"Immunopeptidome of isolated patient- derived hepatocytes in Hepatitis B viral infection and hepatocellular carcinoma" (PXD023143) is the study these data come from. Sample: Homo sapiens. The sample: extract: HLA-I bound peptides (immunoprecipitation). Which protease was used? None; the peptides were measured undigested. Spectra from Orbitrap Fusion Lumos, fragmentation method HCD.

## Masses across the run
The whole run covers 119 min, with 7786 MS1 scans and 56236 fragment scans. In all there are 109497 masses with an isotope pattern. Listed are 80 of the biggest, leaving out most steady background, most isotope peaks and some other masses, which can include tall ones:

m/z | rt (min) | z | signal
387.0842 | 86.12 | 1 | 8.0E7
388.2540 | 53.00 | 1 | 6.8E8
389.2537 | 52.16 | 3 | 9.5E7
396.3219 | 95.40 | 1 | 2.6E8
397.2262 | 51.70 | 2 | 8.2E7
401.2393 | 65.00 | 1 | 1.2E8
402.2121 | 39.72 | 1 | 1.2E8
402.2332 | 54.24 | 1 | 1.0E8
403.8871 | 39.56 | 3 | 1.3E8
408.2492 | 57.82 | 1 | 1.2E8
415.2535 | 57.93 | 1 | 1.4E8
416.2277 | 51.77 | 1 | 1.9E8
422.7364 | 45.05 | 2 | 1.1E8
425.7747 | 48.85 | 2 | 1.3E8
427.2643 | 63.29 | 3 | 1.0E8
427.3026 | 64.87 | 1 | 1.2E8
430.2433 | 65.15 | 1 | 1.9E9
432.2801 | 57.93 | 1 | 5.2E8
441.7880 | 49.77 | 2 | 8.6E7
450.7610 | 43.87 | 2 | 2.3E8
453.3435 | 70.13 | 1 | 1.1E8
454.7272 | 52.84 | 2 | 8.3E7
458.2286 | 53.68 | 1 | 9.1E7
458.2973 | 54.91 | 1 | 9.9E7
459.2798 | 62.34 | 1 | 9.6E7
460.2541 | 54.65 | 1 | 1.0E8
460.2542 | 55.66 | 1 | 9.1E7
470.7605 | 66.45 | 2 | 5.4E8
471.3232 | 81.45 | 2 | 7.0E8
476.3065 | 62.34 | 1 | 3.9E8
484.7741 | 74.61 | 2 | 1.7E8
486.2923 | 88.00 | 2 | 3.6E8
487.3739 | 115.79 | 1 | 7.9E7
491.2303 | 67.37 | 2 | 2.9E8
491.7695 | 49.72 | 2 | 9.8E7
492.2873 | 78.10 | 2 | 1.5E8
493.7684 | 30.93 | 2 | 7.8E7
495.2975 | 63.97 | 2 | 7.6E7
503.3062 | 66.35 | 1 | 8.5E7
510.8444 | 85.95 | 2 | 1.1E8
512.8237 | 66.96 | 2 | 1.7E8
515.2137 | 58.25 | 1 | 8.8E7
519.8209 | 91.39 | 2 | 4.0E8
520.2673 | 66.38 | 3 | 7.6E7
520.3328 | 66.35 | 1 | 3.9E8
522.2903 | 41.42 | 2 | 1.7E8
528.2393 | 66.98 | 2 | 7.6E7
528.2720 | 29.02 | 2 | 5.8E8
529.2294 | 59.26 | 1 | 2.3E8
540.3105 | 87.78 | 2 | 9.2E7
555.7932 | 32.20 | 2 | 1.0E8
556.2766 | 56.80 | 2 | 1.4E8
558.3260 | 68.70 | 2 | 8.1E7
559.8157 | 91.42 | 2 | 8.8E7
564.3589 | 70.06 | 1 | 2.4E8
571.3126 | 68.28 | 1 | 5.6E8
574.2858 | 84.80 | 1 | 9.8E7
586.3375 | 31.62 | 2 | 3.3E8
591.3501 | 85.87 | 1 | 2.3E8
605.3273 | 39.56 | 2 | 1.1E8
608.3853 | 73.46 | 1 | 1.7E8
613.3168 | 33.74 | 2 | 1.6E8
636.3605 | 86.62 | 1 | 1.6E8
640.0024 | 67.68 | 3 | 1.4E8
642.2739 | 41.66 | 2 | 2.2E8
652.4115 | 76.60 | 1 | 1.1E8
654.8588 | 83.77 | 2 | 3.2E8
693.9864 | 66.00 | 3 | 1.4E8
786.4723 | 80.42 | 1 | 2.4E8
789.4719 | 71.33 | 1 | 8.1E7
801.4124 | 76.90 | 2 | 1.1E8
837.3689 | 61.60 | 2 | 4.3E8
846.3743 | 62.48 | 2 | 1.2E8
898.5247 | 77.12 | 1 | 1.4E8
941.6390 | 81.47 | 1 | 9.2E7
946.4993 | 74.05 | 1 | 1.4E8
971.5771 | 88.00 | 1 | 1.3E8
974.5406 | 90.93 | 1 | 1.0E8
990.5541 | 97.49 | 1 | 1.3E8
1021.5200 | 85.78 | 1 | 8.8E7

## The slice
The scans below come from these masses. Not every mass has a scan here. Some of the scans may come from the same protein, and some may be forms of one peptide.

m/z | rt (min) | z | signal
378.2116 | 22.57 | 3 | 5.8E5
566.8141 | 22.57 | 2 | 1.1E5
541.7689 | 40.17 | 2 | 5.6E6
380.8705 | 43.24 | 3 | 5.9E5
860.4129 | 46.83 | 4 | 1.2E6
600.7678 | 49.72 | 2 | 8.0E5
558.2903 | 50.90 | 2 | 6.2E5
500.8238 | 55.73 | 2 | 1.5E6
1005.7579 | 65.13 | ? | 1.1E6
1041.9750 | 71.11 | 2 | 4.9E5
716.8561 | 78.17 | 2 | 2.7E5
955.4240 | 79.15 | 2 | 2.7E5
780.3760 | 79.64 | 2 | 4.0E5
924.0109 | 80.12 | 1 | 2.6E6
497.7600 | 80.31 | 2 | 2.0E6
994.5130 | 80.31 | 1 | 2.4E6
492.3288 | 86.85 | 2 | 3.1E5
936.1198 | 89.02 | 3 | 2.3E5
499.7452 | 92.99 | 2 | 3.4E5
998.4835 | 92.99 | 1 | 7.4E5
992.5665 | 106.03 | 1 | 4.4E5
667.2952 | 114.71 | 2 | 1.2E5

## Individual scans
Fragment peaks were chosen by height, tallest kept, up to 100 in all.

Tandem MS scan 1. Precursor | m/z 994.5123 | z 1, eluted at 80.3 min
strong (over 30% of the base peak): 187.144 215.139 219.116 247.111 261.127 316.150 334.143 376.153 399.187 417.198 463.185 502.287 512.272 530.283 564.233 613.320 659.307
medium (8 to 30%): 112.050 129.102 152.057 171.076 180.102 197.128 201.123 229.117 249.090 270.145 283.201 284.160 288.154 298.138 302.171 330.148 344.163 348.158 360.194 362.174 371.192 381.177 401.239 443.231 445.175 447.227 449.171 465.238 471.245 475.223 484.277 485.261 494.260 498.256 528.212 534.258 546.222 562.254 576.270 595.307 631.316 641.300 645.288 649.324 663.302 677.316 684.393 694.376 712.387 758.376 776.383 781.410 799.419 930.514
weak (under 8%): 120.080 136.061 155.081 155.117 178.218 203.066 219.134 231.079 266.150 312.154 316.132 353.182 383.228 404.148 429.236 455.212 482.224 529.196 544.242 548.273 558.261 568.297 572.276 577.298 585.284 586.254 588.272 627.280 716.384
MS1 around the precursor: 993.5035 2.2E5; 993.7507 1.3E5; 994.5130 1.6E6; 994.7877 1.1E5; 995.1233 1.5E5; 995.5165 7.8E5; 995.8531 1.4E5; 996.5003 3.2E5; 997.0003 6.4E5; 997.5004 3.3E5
Putative peptide: TLSDIM[Oxidation]VSL (0.99)
Peak identities: 219.134 -> y2 | 465.238 -> y4 | 215.139 -> b2 | 302.171 -> b3 | 417.198 -> b4 | 530.283 -> b5 | 677.316 -> b6 | 776.383 -> b7 | 201.123 -> y2-H2O | 401.239 -> y4-CH4SO | 447.227 -> y4-H2O | 716.384 -> y7-CH4SO | 399.187 -> b4-H2O | 512.272 -> b5-H2O | 613.320 -> b6-CH4SO | 659.307 -> b6-H2O | 712.387 -> b7-CH4SO | 758.376 -> b7-H2O | 799.419 -> b8-CH4SO | 187.144 -> a2 | 502.287 -> a5 | 649.324 -> a6 | 930.514 -> precursor-CH4SO | 298.138 -> internal LSD-H2O | 316.132 -> internal M[Oxidation]VS-H2O | 316.150 -> internal LSD | 334.143 -> internal M[Oxidation]VS | 360.194 -> internal IM[Oxidation]V | 376.153 -> internal DIM[Oxidation] | 429.236 -> internal LSDI | 463.185 -> internal SDIM[Oxidation] | 475.223 -> internal DIM[Oxidation]V

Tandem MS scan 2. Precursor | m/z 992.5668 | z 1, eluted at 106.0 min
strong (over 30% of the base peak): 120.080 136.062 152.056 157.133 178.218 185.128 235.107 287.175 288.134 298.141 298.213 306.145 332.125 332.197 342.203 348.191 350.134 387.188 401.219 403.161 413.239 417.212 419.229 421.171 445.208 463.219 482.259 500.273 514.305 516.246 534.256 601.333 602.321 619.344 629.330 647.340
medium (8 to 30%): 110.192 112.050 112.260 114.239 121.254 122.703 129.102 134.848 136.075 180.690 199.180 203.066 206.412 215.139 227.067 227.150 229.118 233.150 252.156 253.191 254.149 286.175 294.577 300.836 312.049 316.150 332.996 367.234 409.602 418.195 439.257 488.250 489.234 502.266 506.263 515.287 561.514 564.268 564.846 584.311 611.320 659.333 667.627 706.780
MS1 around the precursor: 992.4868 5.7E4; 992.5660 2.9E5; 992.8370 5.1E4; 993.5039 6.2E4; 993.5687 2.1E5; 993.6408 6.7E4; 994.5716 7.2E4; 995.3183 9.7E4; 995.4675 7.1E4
Putative peptide: ALLDSFITI (0.98)
Peak identities: 233.150 -> y2 | 185.128 -> b2 | 298.213 -> b3 | 413.239 -> b4 | 500.273 -> b5 | 647.340 -> b6 | 215.139 -> y2-H2O | 482.259 -> b5-H2O | 629.330 -> b6-H2O | 157.133 -> a2 | 619.344 -> a6 | 120.080 -> imm. F

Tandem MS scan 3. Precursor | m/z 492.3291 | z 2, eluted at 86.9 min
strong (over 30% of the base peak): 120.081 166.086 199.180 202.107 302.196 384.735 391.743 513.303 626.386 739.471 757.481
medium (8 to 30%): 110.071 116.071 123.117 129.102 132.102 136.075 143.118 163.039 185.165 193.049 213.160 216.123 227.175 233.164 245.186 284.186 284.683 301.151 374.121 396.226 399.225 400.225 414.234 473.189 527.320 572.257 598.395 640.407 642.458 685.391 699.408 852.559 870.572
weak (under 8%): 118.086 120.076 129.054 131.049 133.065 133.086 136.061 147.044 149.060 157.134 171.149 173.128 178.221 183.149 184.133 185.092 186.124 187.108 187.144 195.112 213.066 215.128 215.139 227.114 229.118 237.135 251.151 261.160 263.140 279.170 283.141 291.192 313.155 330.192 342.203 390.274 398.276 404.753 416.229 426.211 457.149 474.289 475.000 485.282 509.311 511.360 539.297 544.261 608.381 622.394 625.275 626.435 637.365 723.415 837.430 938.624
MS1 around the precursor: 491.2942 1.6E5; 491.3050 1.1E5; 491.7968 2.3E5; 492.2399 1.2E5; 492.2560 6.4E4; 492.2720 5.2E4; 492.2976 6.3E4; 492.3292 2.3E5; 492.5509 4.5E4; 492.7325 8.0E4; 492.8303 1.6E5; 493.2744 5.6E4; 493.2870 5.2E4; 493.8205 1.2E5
Putative peptide: LLDGKLVLL (0.99)
Peak identities: 132.102 -> y1 | 245.186 -> y2 | 642.458 -> y6 | 757.481 -> y7 | 870.572 -> y8 | 227.175 -> b2 | 342.203 -> b3 | 399.225 -> b4 | 527.320 -> b5 | 640.407 -> b6 | 739.471 -> b7 | 852.559 -> b8 | 509.311 -> b5-H2O | 622.394 -> b6-H2O | 199.180 -> a2 | 301.151 -> internal DGK | 398.276 -> internal GKLV | 414.234 -> internal LDGK

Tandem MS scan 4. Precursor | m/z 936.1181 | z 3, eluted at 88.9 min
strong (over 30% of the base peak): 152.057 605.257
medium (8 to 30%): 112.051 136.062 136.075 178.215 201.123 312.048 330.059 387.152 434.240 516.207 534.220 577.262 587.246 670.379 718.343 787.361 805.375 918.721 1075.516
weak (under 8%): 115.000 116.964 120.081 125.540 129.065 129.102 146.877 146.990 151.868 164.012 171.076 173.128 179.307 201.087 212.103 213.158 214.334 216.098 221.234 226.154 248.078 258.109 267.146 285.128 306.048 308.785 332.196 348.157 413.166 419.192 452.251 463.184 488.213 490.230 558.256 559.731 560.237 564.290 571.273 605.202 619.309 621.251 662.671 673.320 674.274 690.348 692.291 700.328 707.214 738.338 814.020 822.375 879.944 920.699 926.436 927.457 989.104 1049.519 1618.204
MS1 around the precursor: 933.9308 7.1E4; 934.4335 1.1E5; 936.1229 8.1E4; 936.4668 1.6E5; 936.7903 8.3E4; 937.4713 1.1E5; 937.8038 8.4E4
Putative peptide: unknown

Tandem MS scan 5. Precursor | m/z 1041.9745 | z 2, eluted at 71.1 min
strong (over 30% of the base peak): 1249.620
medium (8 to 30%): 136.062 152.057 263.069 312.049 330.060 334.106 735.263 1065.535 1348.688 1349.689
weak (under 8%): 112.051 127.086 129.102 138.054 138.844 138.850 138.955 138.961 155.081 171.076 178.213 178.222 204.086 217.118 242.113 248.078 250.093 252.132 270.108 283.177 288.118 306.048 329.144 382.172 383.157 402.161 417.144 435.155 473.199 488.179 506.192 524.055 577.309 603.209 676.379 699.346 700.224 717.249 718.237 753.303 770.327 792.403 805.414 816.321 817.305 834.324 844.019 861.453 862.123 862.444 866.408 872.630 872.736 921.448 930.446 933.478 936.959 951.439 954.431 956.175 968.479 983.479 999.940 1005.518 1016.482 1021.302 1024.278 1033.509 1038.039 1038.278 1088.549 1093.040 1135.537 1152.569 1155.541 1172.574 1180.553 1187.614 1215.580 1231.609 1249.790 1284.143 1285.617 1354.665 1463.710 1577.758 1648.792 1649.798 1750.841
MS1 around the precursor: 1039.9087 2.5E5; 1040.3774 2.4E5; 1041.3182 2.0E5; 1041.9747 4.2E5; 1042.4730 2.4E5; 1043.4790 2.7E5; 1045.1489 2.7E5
Putative peptide: M[Oxidation]DATANDVPSPYEVRGFPT (0.99)
Peak identities: 217.118 -> y2 | 577.309 -> y5 | 676.379 -> y6 | 805.414 -> y7 | 968.479 -> y8 | 1065.535 -> y9 | 1152.569 -> y10 | 1249.620 -> y11 | 1348.688 -> y12 | 1463.710 -> y13 | 1577.758 -> y14 | 1648.792 -> y15 | 263.069 -> b2 | 334.106 -> b3 | 435.155 -> b4 | 506.192 -> b5 | 735.263 -> b7 | 834.324 -> b8 | 1135.537 -> y10-NH3 | 1231.609 -> y11-H2O | 270.108 -> b3-CH4SO | 417.144 -> b4-H2O | 488.179 -> b5-H2O | 603.209 -> b6-NH3 | 717.249 -> b7-H2O | 718.237 -> b7-NH3 | 770.327 -> b8-CH4SO | 816.321 -> b8-H2O | 817.305 -> b8-NH3 | 288.118 -> internal DAT | 329.144 -> internal NDV | 402.161 -> internal TAND | 1349.689 -> y12 isotope | 1649.798 -> y15 isotope

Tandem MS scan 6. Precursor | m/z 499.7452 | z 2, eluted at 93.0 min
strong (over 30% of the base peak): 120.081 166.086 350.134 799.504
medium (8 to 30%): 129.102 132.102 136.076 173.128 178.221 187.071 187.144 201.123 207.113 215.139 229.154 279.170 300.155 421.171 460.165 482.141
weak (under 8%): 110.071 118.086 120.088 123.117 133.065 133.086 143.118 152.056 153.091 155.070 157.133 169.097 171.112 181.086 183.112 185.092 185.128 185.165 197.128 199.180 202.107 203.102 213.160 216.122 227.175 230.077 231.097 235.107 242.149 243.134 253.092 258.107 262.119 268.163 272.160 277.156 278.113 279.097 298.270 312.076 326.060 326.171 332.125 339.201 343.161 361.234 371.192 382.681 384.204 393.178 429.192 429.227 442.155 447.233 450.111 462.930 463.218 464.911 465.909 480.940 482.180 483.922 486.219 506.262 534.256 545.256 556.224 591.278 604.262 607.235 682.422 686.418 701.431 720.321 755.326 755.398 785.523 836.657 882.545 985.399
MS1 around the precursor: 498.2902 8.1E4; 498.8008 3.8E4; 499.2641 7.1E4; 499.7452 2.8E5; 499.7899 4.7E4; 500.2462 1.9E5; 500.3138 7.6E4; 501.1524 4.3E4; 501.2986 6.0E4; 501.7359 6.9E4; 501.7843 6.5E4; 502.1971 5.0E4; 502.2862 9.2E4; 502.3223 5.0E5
Putative peptide: AYDAIGELF (0.95)
Peak identities: 166.086 -> y1 | 279.170 -> y2 | 235.107 -> b2 | 350.134 -> b3 | 421.171 -> b4 | 534.256 -> b5 | 591.278 -> b6 | 720.321 -> b7 | 332.125 -> b3-H2O | 207.113 -> a2 | 393.178 -> a4 | 506.262 -> a5 | 242.149 -> internal AIG | 300.155 -> internal DAI | 371.192 -> internal AIGE | 463.218 -> internal YDAI | 120.081 -> imm. F | 136.076 -> imm. Y

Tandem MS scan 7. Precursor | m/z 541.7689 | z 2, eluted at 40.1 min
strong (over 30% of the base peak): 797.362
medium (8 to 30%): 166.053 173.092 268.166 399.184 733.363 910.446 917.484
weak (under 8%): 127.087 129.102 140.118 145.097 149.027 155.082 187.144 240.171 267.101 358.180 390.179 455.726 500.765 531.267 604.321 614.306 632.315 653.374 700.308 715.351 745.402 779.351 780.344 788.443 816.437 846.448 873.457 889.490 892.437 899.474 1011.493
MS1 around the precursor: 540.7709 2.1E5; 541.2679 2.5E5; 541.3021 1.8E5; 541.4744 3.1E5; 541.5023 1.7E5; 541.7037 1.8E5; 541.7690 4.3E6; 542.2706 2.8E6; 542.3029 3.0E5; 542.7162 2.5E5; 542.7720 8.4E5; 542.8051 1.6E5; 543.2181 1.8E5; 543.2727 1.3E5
Putative peptide: ATIPRNYTM[Oxidation] (0.99)
Peak identities: 166.053 -> y1 | 267.101 -> y2 | 700.308 -> y5 | 797.362 -> y6 | 399.184 -> y6++ | 910.446 -> y7 | 455.726 -> y7++ | 1011.493 -> y8 | 173.092 -> b2 | 653.374 -> b6 | 816.437 -> b7 | 917.484 -> b8 | 733.363 -> y6-CH4SO | 779.351 -> y6-H2O | 390.179 -> y6-H2O++ | 846.448 -> y7-CH4SO | 892.437 -> y7-H2O | 155.082 -> b2-H2O | 268.166 -> b3-H2O | 899.474 -> b8-H2O | 145.097 -> a2 | 788.443 -> a7 | 889.490 -> a8 | 531.267 -> internal PRNY | 632.315 -> internal PRNYT

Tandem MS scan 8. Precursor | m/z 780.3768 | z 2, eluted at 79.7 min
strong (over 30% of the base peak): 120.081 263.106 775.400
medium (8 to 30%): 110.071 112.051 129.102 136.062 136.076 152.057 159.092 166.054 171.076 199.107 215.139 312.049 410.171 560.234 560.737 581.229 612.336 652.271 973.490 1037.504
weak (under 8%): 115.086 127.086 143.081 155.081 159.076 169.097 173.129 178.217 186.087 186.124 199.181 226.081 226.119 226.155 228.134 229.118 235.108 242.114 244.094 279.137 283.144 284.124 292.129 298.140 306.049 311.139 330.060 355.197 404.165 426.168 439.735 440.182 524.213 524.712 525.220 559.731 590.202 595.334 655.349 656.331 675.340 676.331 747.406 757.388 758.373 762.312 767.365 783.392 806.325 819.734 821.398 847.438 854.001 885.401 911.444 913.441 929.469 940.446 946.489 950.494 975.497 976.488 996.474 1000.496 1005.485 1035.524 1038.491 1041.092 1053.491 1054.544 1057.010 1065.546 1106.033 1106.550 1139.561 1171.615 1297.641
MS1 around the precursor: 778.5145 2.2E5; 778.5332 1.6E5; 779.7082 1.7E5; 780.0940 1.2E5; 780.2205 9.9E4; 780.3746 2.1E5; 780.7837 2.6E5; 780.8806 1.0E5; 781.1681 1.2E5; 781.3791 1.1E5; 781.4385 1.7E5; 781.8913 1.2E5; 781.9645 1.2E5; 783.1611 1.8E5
Putative peptide: DFFLPKGTEVYPM[Oxidation] (0.99)
Peak identities: 166.054 -> y1 | 426.168 -> y3 | 940.446 -> y8 | 1037.504 -> y9 | 263.106 -> b2 | 410.171 -> b3 | 1035.524 -> b9 | 1297.641 -> b11 | 199.107 -> y2-CH4SO | 235.108 -> a2 | 612.336 -> internal PKGTEV | 120.081 -> imm. F | 136.076 -> imm. Y

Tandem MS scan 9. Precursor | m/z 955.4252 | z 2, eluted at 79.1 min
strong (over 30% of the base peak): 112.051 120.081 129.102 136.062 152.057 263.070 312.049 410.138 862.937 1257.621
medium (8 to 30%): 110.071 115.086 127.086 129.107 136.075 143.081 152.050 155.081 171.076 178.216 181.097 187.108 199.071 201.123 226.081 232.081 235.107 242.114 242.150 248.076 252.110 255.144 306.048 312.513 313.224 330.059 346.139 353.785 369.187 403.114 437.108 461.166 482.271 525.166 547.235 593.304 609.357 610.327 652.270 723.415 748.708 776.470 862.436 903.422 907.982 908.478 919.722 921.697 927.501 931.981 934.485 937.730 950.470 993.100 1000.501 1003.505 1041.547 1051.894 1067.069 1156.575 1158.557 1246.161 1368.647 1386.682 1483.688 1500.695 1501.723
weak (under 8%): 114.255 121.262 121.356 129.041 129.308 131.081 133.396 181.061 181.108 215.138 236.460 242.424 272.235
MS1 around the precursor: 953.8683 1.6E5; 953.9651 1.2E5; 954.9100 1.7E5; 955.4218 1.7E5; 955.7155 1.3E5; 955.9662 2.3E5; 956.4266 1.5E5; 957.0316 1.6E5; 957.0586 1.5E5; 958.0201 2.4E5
Putative peptide: none found

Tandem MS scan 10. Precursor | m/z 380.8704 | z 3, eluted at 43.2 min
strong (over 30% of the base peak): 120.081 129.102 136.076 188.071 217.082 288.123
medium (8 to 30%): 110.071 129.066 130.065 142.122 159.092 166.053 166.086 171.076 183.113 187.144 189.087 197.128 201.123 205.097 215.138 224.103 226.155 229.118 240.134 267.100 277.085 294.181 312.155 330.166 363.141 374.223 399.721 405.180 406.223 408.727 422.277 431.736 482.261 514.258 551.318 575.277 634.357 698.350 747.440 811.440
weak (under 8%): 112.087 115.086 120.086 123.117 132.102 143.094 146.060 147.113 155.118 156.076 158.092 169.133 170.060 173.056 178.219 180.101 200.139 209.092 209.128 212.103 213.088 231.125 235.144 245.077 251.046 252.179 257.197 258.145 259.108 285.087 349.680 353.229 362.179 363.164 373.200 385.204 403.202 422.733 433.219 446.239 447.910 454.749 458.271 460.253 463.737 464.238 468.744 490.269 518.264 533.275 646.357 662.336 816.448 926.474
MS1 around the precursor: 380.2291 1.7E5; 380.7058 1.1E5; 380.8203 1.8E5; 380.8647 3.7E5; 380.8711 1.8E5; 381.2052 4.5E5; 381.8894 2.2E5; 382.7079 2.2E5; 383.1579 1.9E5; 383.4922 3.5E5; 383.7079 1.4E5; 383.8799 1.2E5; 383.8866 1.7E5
Putative peptide: ITDLM[Oxidation]EKKF (0.99)
Peak identities: 166.086 -> y1 | 294.181 -> y2 | 422.277 -> y3 | 551.318 -> y4 | 698.350 -> y5 | 349.680 -> y5++ | 811.440 -> y6 | 406.223 -> y6++ | 926.474 -> y7 | 463.737 -> y7++ | 514.258 -> y8++ | 215.138 -> b2 | 330.166 -> b3 | 634.357 -> y5-CH4SO | 747.440 -> y6-CH4SO | 374.223 -> y6-CH4SO++ | 431.736 -> y7-CH4SO++ | 482.261 -> y8-CH4SO++ | 197.128 -> b2-H2O | 312.155 -> b3-H2O | 187.144 -> a2 | 405.180 -> internal M[Oxidation]EK | 518.264 -> internal LM[Oxidation]EK | 533.275 -> internal M[Oxidation]EKK | 120.081 -> imm. F

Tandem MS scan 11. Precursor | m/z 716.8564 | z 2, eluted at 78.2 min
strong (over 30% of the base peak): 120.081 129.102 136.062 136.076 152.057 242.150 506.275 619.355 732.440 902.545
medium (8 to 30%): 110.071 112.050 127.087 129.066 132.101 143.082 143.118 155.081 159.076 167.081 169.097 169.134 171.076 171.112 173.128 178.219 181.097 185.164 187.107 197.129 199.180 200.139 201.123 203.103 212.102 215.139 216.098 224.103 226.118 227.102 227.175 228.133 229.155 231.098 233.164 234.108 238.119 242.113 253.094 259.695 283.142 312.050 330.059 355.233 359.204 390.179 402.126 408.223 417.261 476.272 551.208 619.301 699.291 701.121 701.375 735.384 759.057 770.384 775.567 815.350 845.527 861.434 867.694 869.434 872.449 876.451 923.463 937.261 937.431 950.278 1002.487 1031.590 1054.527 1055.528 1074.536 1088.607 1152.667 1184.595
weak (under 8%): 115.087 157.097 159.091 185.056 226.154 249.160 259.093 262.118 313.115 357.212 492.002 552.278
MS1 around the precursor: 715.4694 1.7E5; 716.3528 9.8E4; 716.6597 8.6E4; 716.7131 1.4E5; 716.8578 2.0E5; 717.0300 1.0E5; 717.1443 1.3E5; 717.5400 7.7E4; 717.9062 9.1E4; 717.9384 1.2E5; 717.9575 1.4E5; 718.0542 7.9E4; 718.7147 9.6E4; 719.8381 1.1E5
Putative peptide: DDNGEGIILFRPS (0.99)
Peak identities: 203.103 -> y2 | 359.204 -> y3 | 506.275 -> y4 | 619.355 -> y5 | 732.440 -> y6 | 845.527 -> y7 | 902.545 -> y8 | 1031.590 -> y9 | 1088.607 -> y10 | 402.126 -> b4 | 417.261 -> internal LFR | 120.081 -> imm. F

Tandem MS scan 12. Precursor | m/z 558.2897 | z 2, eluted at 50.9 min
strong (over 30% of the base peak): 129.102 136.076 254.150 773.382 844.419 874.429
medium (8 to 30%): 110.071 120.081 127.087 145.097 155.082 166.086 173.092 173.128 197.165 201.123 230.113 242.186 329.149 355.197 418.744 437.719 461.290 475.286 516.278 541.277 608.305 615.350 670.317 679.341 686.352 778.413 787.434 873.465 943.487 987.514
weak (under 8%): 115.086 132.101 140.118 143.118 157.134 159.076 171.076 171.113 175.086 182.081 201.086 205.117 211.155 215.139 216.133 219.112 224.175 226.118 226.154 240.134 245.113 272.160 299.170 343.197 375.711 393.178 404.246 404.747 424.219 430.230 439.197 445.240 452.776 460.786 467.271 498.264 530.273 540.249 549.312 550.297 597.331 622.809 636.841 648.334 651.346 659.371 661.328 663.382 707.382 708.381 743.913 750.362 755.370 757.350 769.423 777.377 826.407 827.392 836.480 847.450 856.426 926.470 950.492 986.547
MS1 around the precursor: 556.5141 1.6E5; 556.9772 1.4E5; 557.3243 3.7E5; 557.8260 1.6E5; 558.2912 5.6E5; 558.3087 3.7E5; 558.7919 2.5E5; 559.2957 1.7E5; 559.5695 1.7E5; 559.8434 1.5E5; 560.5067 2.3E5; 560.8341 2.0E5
Putative peptide: ATVASKTQYF (0.99)
Peak identities: 166.086 -> y1 | 329.149 -> y2 | 686.352 -> y5 | 773.382 -> y6 | 844.419 -> y7 | 943.487 -> y8 | 173.092 -> b2 | 272.160 -> b3 | 343.197 -> b4 | 430.230 -> b5 | 659.371 -> b7 | 787.434 -> b8 | 950.492 -> b9 | 439.197 -> y3-H2O | 540.249 -> y4-H2O | 755.370 -> y6-H2O | 826.407 -> y7-H2O | 827.392 -> y7-NH3 | 926.470 -> y8-NH3 | 155.082 -> b2-H2O | 254.150 -> b3-H2O | 769.423 -> b8-H2O | 145.097 -> a2 | 393.178 -> internal TQY | 445.240 -> internal SKTQ | 120.081 -> imm. F | 136.076 -> imm. Y
Another precursor seems to contribute: KLPEKWESV, charge 2, m/z 558.31; its peaks: 205.117 -> y2 | 242.186 -> b2 | 648.334 -> y5 | 777.377 -> y6 | 874.429 -> y7 | 987.514 -> y8

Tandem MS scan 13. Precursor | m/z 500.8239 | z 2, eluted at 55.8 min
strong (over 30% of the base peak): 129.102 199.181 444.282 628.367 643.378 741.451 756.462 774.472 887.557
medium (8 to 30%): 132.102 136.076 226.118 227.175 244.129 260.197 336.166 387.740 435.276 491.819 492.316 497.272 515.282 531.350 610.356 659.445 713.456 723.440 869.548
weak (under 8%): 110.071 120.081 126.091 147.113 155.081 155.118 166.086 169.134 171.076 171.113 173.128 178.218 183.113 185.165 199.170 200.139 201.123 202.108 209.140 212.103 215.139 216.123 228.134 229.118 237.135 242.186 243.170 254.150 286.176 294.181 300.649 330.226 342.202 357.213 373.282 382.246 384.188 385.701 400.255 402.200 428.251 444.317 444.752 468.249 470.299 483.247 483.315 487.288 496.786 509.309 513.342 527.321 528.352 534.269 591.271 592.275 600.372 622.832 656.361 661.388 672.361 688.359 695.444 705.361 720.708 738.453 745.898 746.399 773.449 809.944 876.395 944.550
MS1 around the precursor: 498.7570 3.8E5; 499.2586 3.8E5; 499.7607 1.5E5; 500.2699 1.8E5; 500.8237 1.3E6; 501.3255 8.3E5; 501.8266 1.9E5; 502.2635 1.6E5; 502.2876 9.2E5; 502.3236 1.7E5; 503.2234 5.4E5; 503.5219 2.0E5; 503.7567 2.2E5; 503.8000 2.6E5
Putative peptide: ILDKGTIKL (0.99)
Peak identities: 132.102 -> y1 | 260.197 -> y2 | 373.282 -> y3 | 531.350 -> y5 | 659.445 -> y6 | 330.226 -> y6++ | 774.472 -> y7 | 387.740 -> y7++ | 887.557 -> y8 | 444.282 -> y8++ | 227.175 -> b2 | 342.202 -> b3 | 470.299 -> b4 | 527.321 -> b5 | 628.367 -> b6 | 741.451 -> b7 | 869.548 -> b8 | 435.276 -> b8++ | 242.186 -> y2-H2O | 243.170 -> y2-NH3 | 513.342 -> y5-H2O | 756.462 -> y7-H2O | 509.309 -> b5-H2O | 610.356 -> b6-H2O | 723.440 -> b7-H2O | 199.181 -> a2 | 600.372 -> a6 | 713.456 -> a7 | 491.819 -> precursor-H2O++ | 492.316 -> precursor-NH3++ | 201.123 -> internal LD-CO | 215.139 -> internal TI | 229.118 -> internal LD | 244.129 -> internal DK | 357.213 -> internal LDK | 400.255 -> internal KGTI | 402.200 -> internal DKGT

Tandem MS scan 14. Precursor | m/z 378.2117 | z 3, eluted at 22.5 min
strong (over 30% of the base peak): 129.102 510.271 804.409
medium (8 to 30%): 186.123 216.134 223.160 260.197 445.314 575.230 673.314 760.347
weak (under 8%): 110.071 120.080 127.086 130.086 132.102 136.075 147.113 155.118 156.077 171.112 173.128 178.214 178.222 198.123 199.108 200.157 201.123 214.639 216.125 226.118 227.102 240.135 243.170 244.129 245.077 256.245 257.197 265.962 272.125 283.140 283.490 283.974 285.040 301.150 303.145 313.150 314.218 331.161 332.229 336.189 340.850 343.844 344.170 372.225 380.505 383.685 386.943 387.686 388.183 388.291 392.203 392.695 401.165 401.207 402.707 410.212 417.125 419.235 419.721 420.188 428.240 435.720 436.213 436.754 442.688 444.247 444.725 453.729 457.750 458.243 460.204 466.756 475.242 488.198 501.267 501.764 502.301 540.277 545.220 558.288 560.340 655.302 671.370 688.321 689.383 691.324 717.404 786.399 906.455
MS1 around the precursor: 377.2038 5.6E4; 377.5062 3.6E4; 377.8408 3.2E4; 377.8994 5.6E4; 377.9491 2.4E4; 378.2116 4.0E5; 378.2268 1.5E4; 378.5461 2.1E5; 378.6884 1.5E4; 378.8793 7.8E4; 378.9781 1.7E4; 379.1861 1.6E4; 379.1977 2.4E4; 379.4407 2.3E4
Putative peptide: LSKDEDGKKL (0.99)
Peak identities: 132.102 -> y1 | 260.197 -> y2 | 388.291 -> y3 | 445.314 -> y4 | 223.160 -> y4++ | 560.340 -> y5 | 689.383 -> y6 | 804.409 -> y7 | 402.707 -> y7++ | 466.756 -> y8++ | 510.271 -> y9++ | 201.123 -> b2 | 444.247 -> b4 | 688.321 -> b6 | 501.267 -> b9++ | 243.170 -> y2-NH3 | 671.370 -> y6-H2O | 336.189 -> y6-H2O++ | 786.399 -> y7-H2O | 457.750 -> y8-H2O++ | 458.243 -> y8-NH3++ | 501.764 -> y9-NH3++ | 173.128 -> a2 | 301.150 -> internal DGK | 313.150 -> internal SKD-H2O | 314.218 -> internal GKK | 331.161 -> internal SKD | 417.125 -> internal DEDG | 460.204 -> internal SKDE | 488.198 -> internal KDED

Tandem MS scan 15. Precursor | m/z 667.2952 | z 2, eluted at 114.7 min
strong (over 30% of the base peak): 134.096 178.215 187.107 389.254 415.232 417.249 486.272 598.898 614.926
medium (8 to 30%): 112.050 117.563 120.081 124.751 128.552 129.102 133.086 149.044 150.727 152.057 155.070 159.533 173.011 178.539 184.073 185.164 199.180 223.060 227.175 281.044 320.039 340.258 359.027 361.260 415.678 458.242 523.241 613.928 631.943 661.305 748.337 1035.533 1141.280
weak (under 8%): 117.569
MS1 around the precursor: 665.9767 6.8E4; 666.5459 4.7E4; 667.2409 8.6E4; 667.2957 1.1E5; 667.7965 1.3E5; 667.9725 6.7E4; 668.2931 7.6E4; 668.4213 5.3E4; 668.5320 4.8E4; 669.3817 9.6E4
Putative peptide: unassigned

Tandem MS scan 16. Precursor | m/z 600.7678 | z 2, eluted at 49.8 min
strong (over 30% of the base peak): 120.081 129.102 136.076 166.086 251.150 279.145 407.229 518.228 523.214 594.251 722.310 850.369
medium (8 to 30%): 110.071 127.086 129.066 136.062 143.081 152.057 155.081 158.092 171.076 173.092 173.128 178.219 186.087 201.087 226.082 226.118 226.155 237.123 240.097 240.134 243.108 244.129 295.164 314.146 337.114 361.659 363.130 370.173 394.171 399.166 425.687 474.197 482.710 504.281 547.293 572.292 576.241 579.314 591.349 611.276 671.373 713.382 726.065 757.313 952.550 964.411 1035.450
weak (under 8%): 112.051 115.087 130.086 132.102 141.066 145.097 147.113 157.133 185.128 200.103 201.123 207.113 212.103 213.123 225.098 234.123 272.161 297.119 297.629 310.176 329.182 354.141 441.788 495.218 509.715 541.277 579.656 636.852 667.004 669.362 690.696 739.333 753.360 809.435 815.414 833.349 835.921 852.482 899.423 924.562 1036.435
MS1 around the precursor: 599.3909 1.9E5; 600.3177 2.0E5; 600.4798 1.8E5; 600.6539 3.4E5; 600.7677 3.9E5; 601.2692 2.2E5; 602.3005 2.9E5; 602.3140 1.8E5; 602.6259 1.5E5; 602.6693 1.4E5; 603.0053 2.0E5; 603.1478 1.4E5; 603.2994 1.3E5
Putative peptide: not identified

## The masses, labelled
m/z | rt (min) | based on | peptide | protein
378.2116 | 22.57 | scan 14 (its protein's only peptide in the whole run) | LSKDEDGKKL | CYP4F2 (or a close relative) (rests on one peptide)
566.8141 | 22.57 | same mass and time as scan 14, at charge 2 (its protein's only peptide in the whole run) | LSKDEDGKKL | CYP4F2 (or a close relative) (rests on one peptide)
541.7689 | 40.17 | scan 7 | ATIPRNYTM[Oxidation] | CYP2A6 (or a close relative)
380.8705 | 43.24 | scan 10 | ITDLM[Oxidation]EKKF | MNDA
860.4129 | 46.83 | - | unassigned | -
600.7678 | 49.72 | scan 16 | unassigned | -
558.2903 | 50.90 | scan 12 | ATVASKTQYF | MNDA
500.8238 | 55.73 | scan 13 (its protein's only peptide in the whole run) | ILDKGTIKL | CPAMD8 (rests on one peptide)
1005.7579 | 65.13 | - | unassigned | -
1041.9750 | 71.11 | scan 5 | M[Oxidation]DATANDVPSPYEVRGFPT | PDIA3
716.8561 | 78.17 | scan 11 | DDNGEGIILFRPS | PDIA3
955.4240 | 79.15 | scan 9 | unassigned | -
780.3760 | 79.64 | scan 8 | DFFLPKGTEVYPM[Oxidation] | CYP2A6
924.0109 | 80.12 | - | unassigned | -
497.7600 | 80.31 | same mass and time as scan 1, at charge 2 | TLSDIM[Oxidation]VSL | TEX10
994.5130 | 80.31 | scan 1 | TLSDIM[Oxidation]VSL | TEX10
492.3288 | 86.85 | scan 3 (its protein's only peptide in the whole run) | LLDGKLVLL | RASAL3 (rests on one peptide)
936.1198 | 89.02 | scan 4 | unassigned | -
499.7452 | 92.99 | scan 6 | AYDAIGELF | SNX18
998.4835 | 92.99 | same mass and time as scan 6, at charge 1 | AYDAIGELF | SNX18
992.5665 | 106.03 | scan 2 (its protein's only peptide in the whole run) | ALLDSFITI | CUSTOS (rests on one peptide)
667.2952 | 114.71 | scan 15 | unassigned | -

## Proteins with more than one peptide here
- Scans 5 and 11: 2 peptides of Protein disulfide-isomerase A3 (PDIA3, P30101). These scans cover residues 197-209 and 434-452 of its 505 residues.
- Scans 7 and 8: 2 peptides of Cytochrome P450 2A6 (CYP2A6, P11509). These scans cover residues 382-394 and 481-489 of its 494 residues. 1 of the peptides could also come from a close relative.
- Scans 10 and 12: 2 peptides of Myeloid cell nuclear differentiation antigen (MNDA, P41218). These scans cover residues 48-56 and 238-247 of its 407 residues.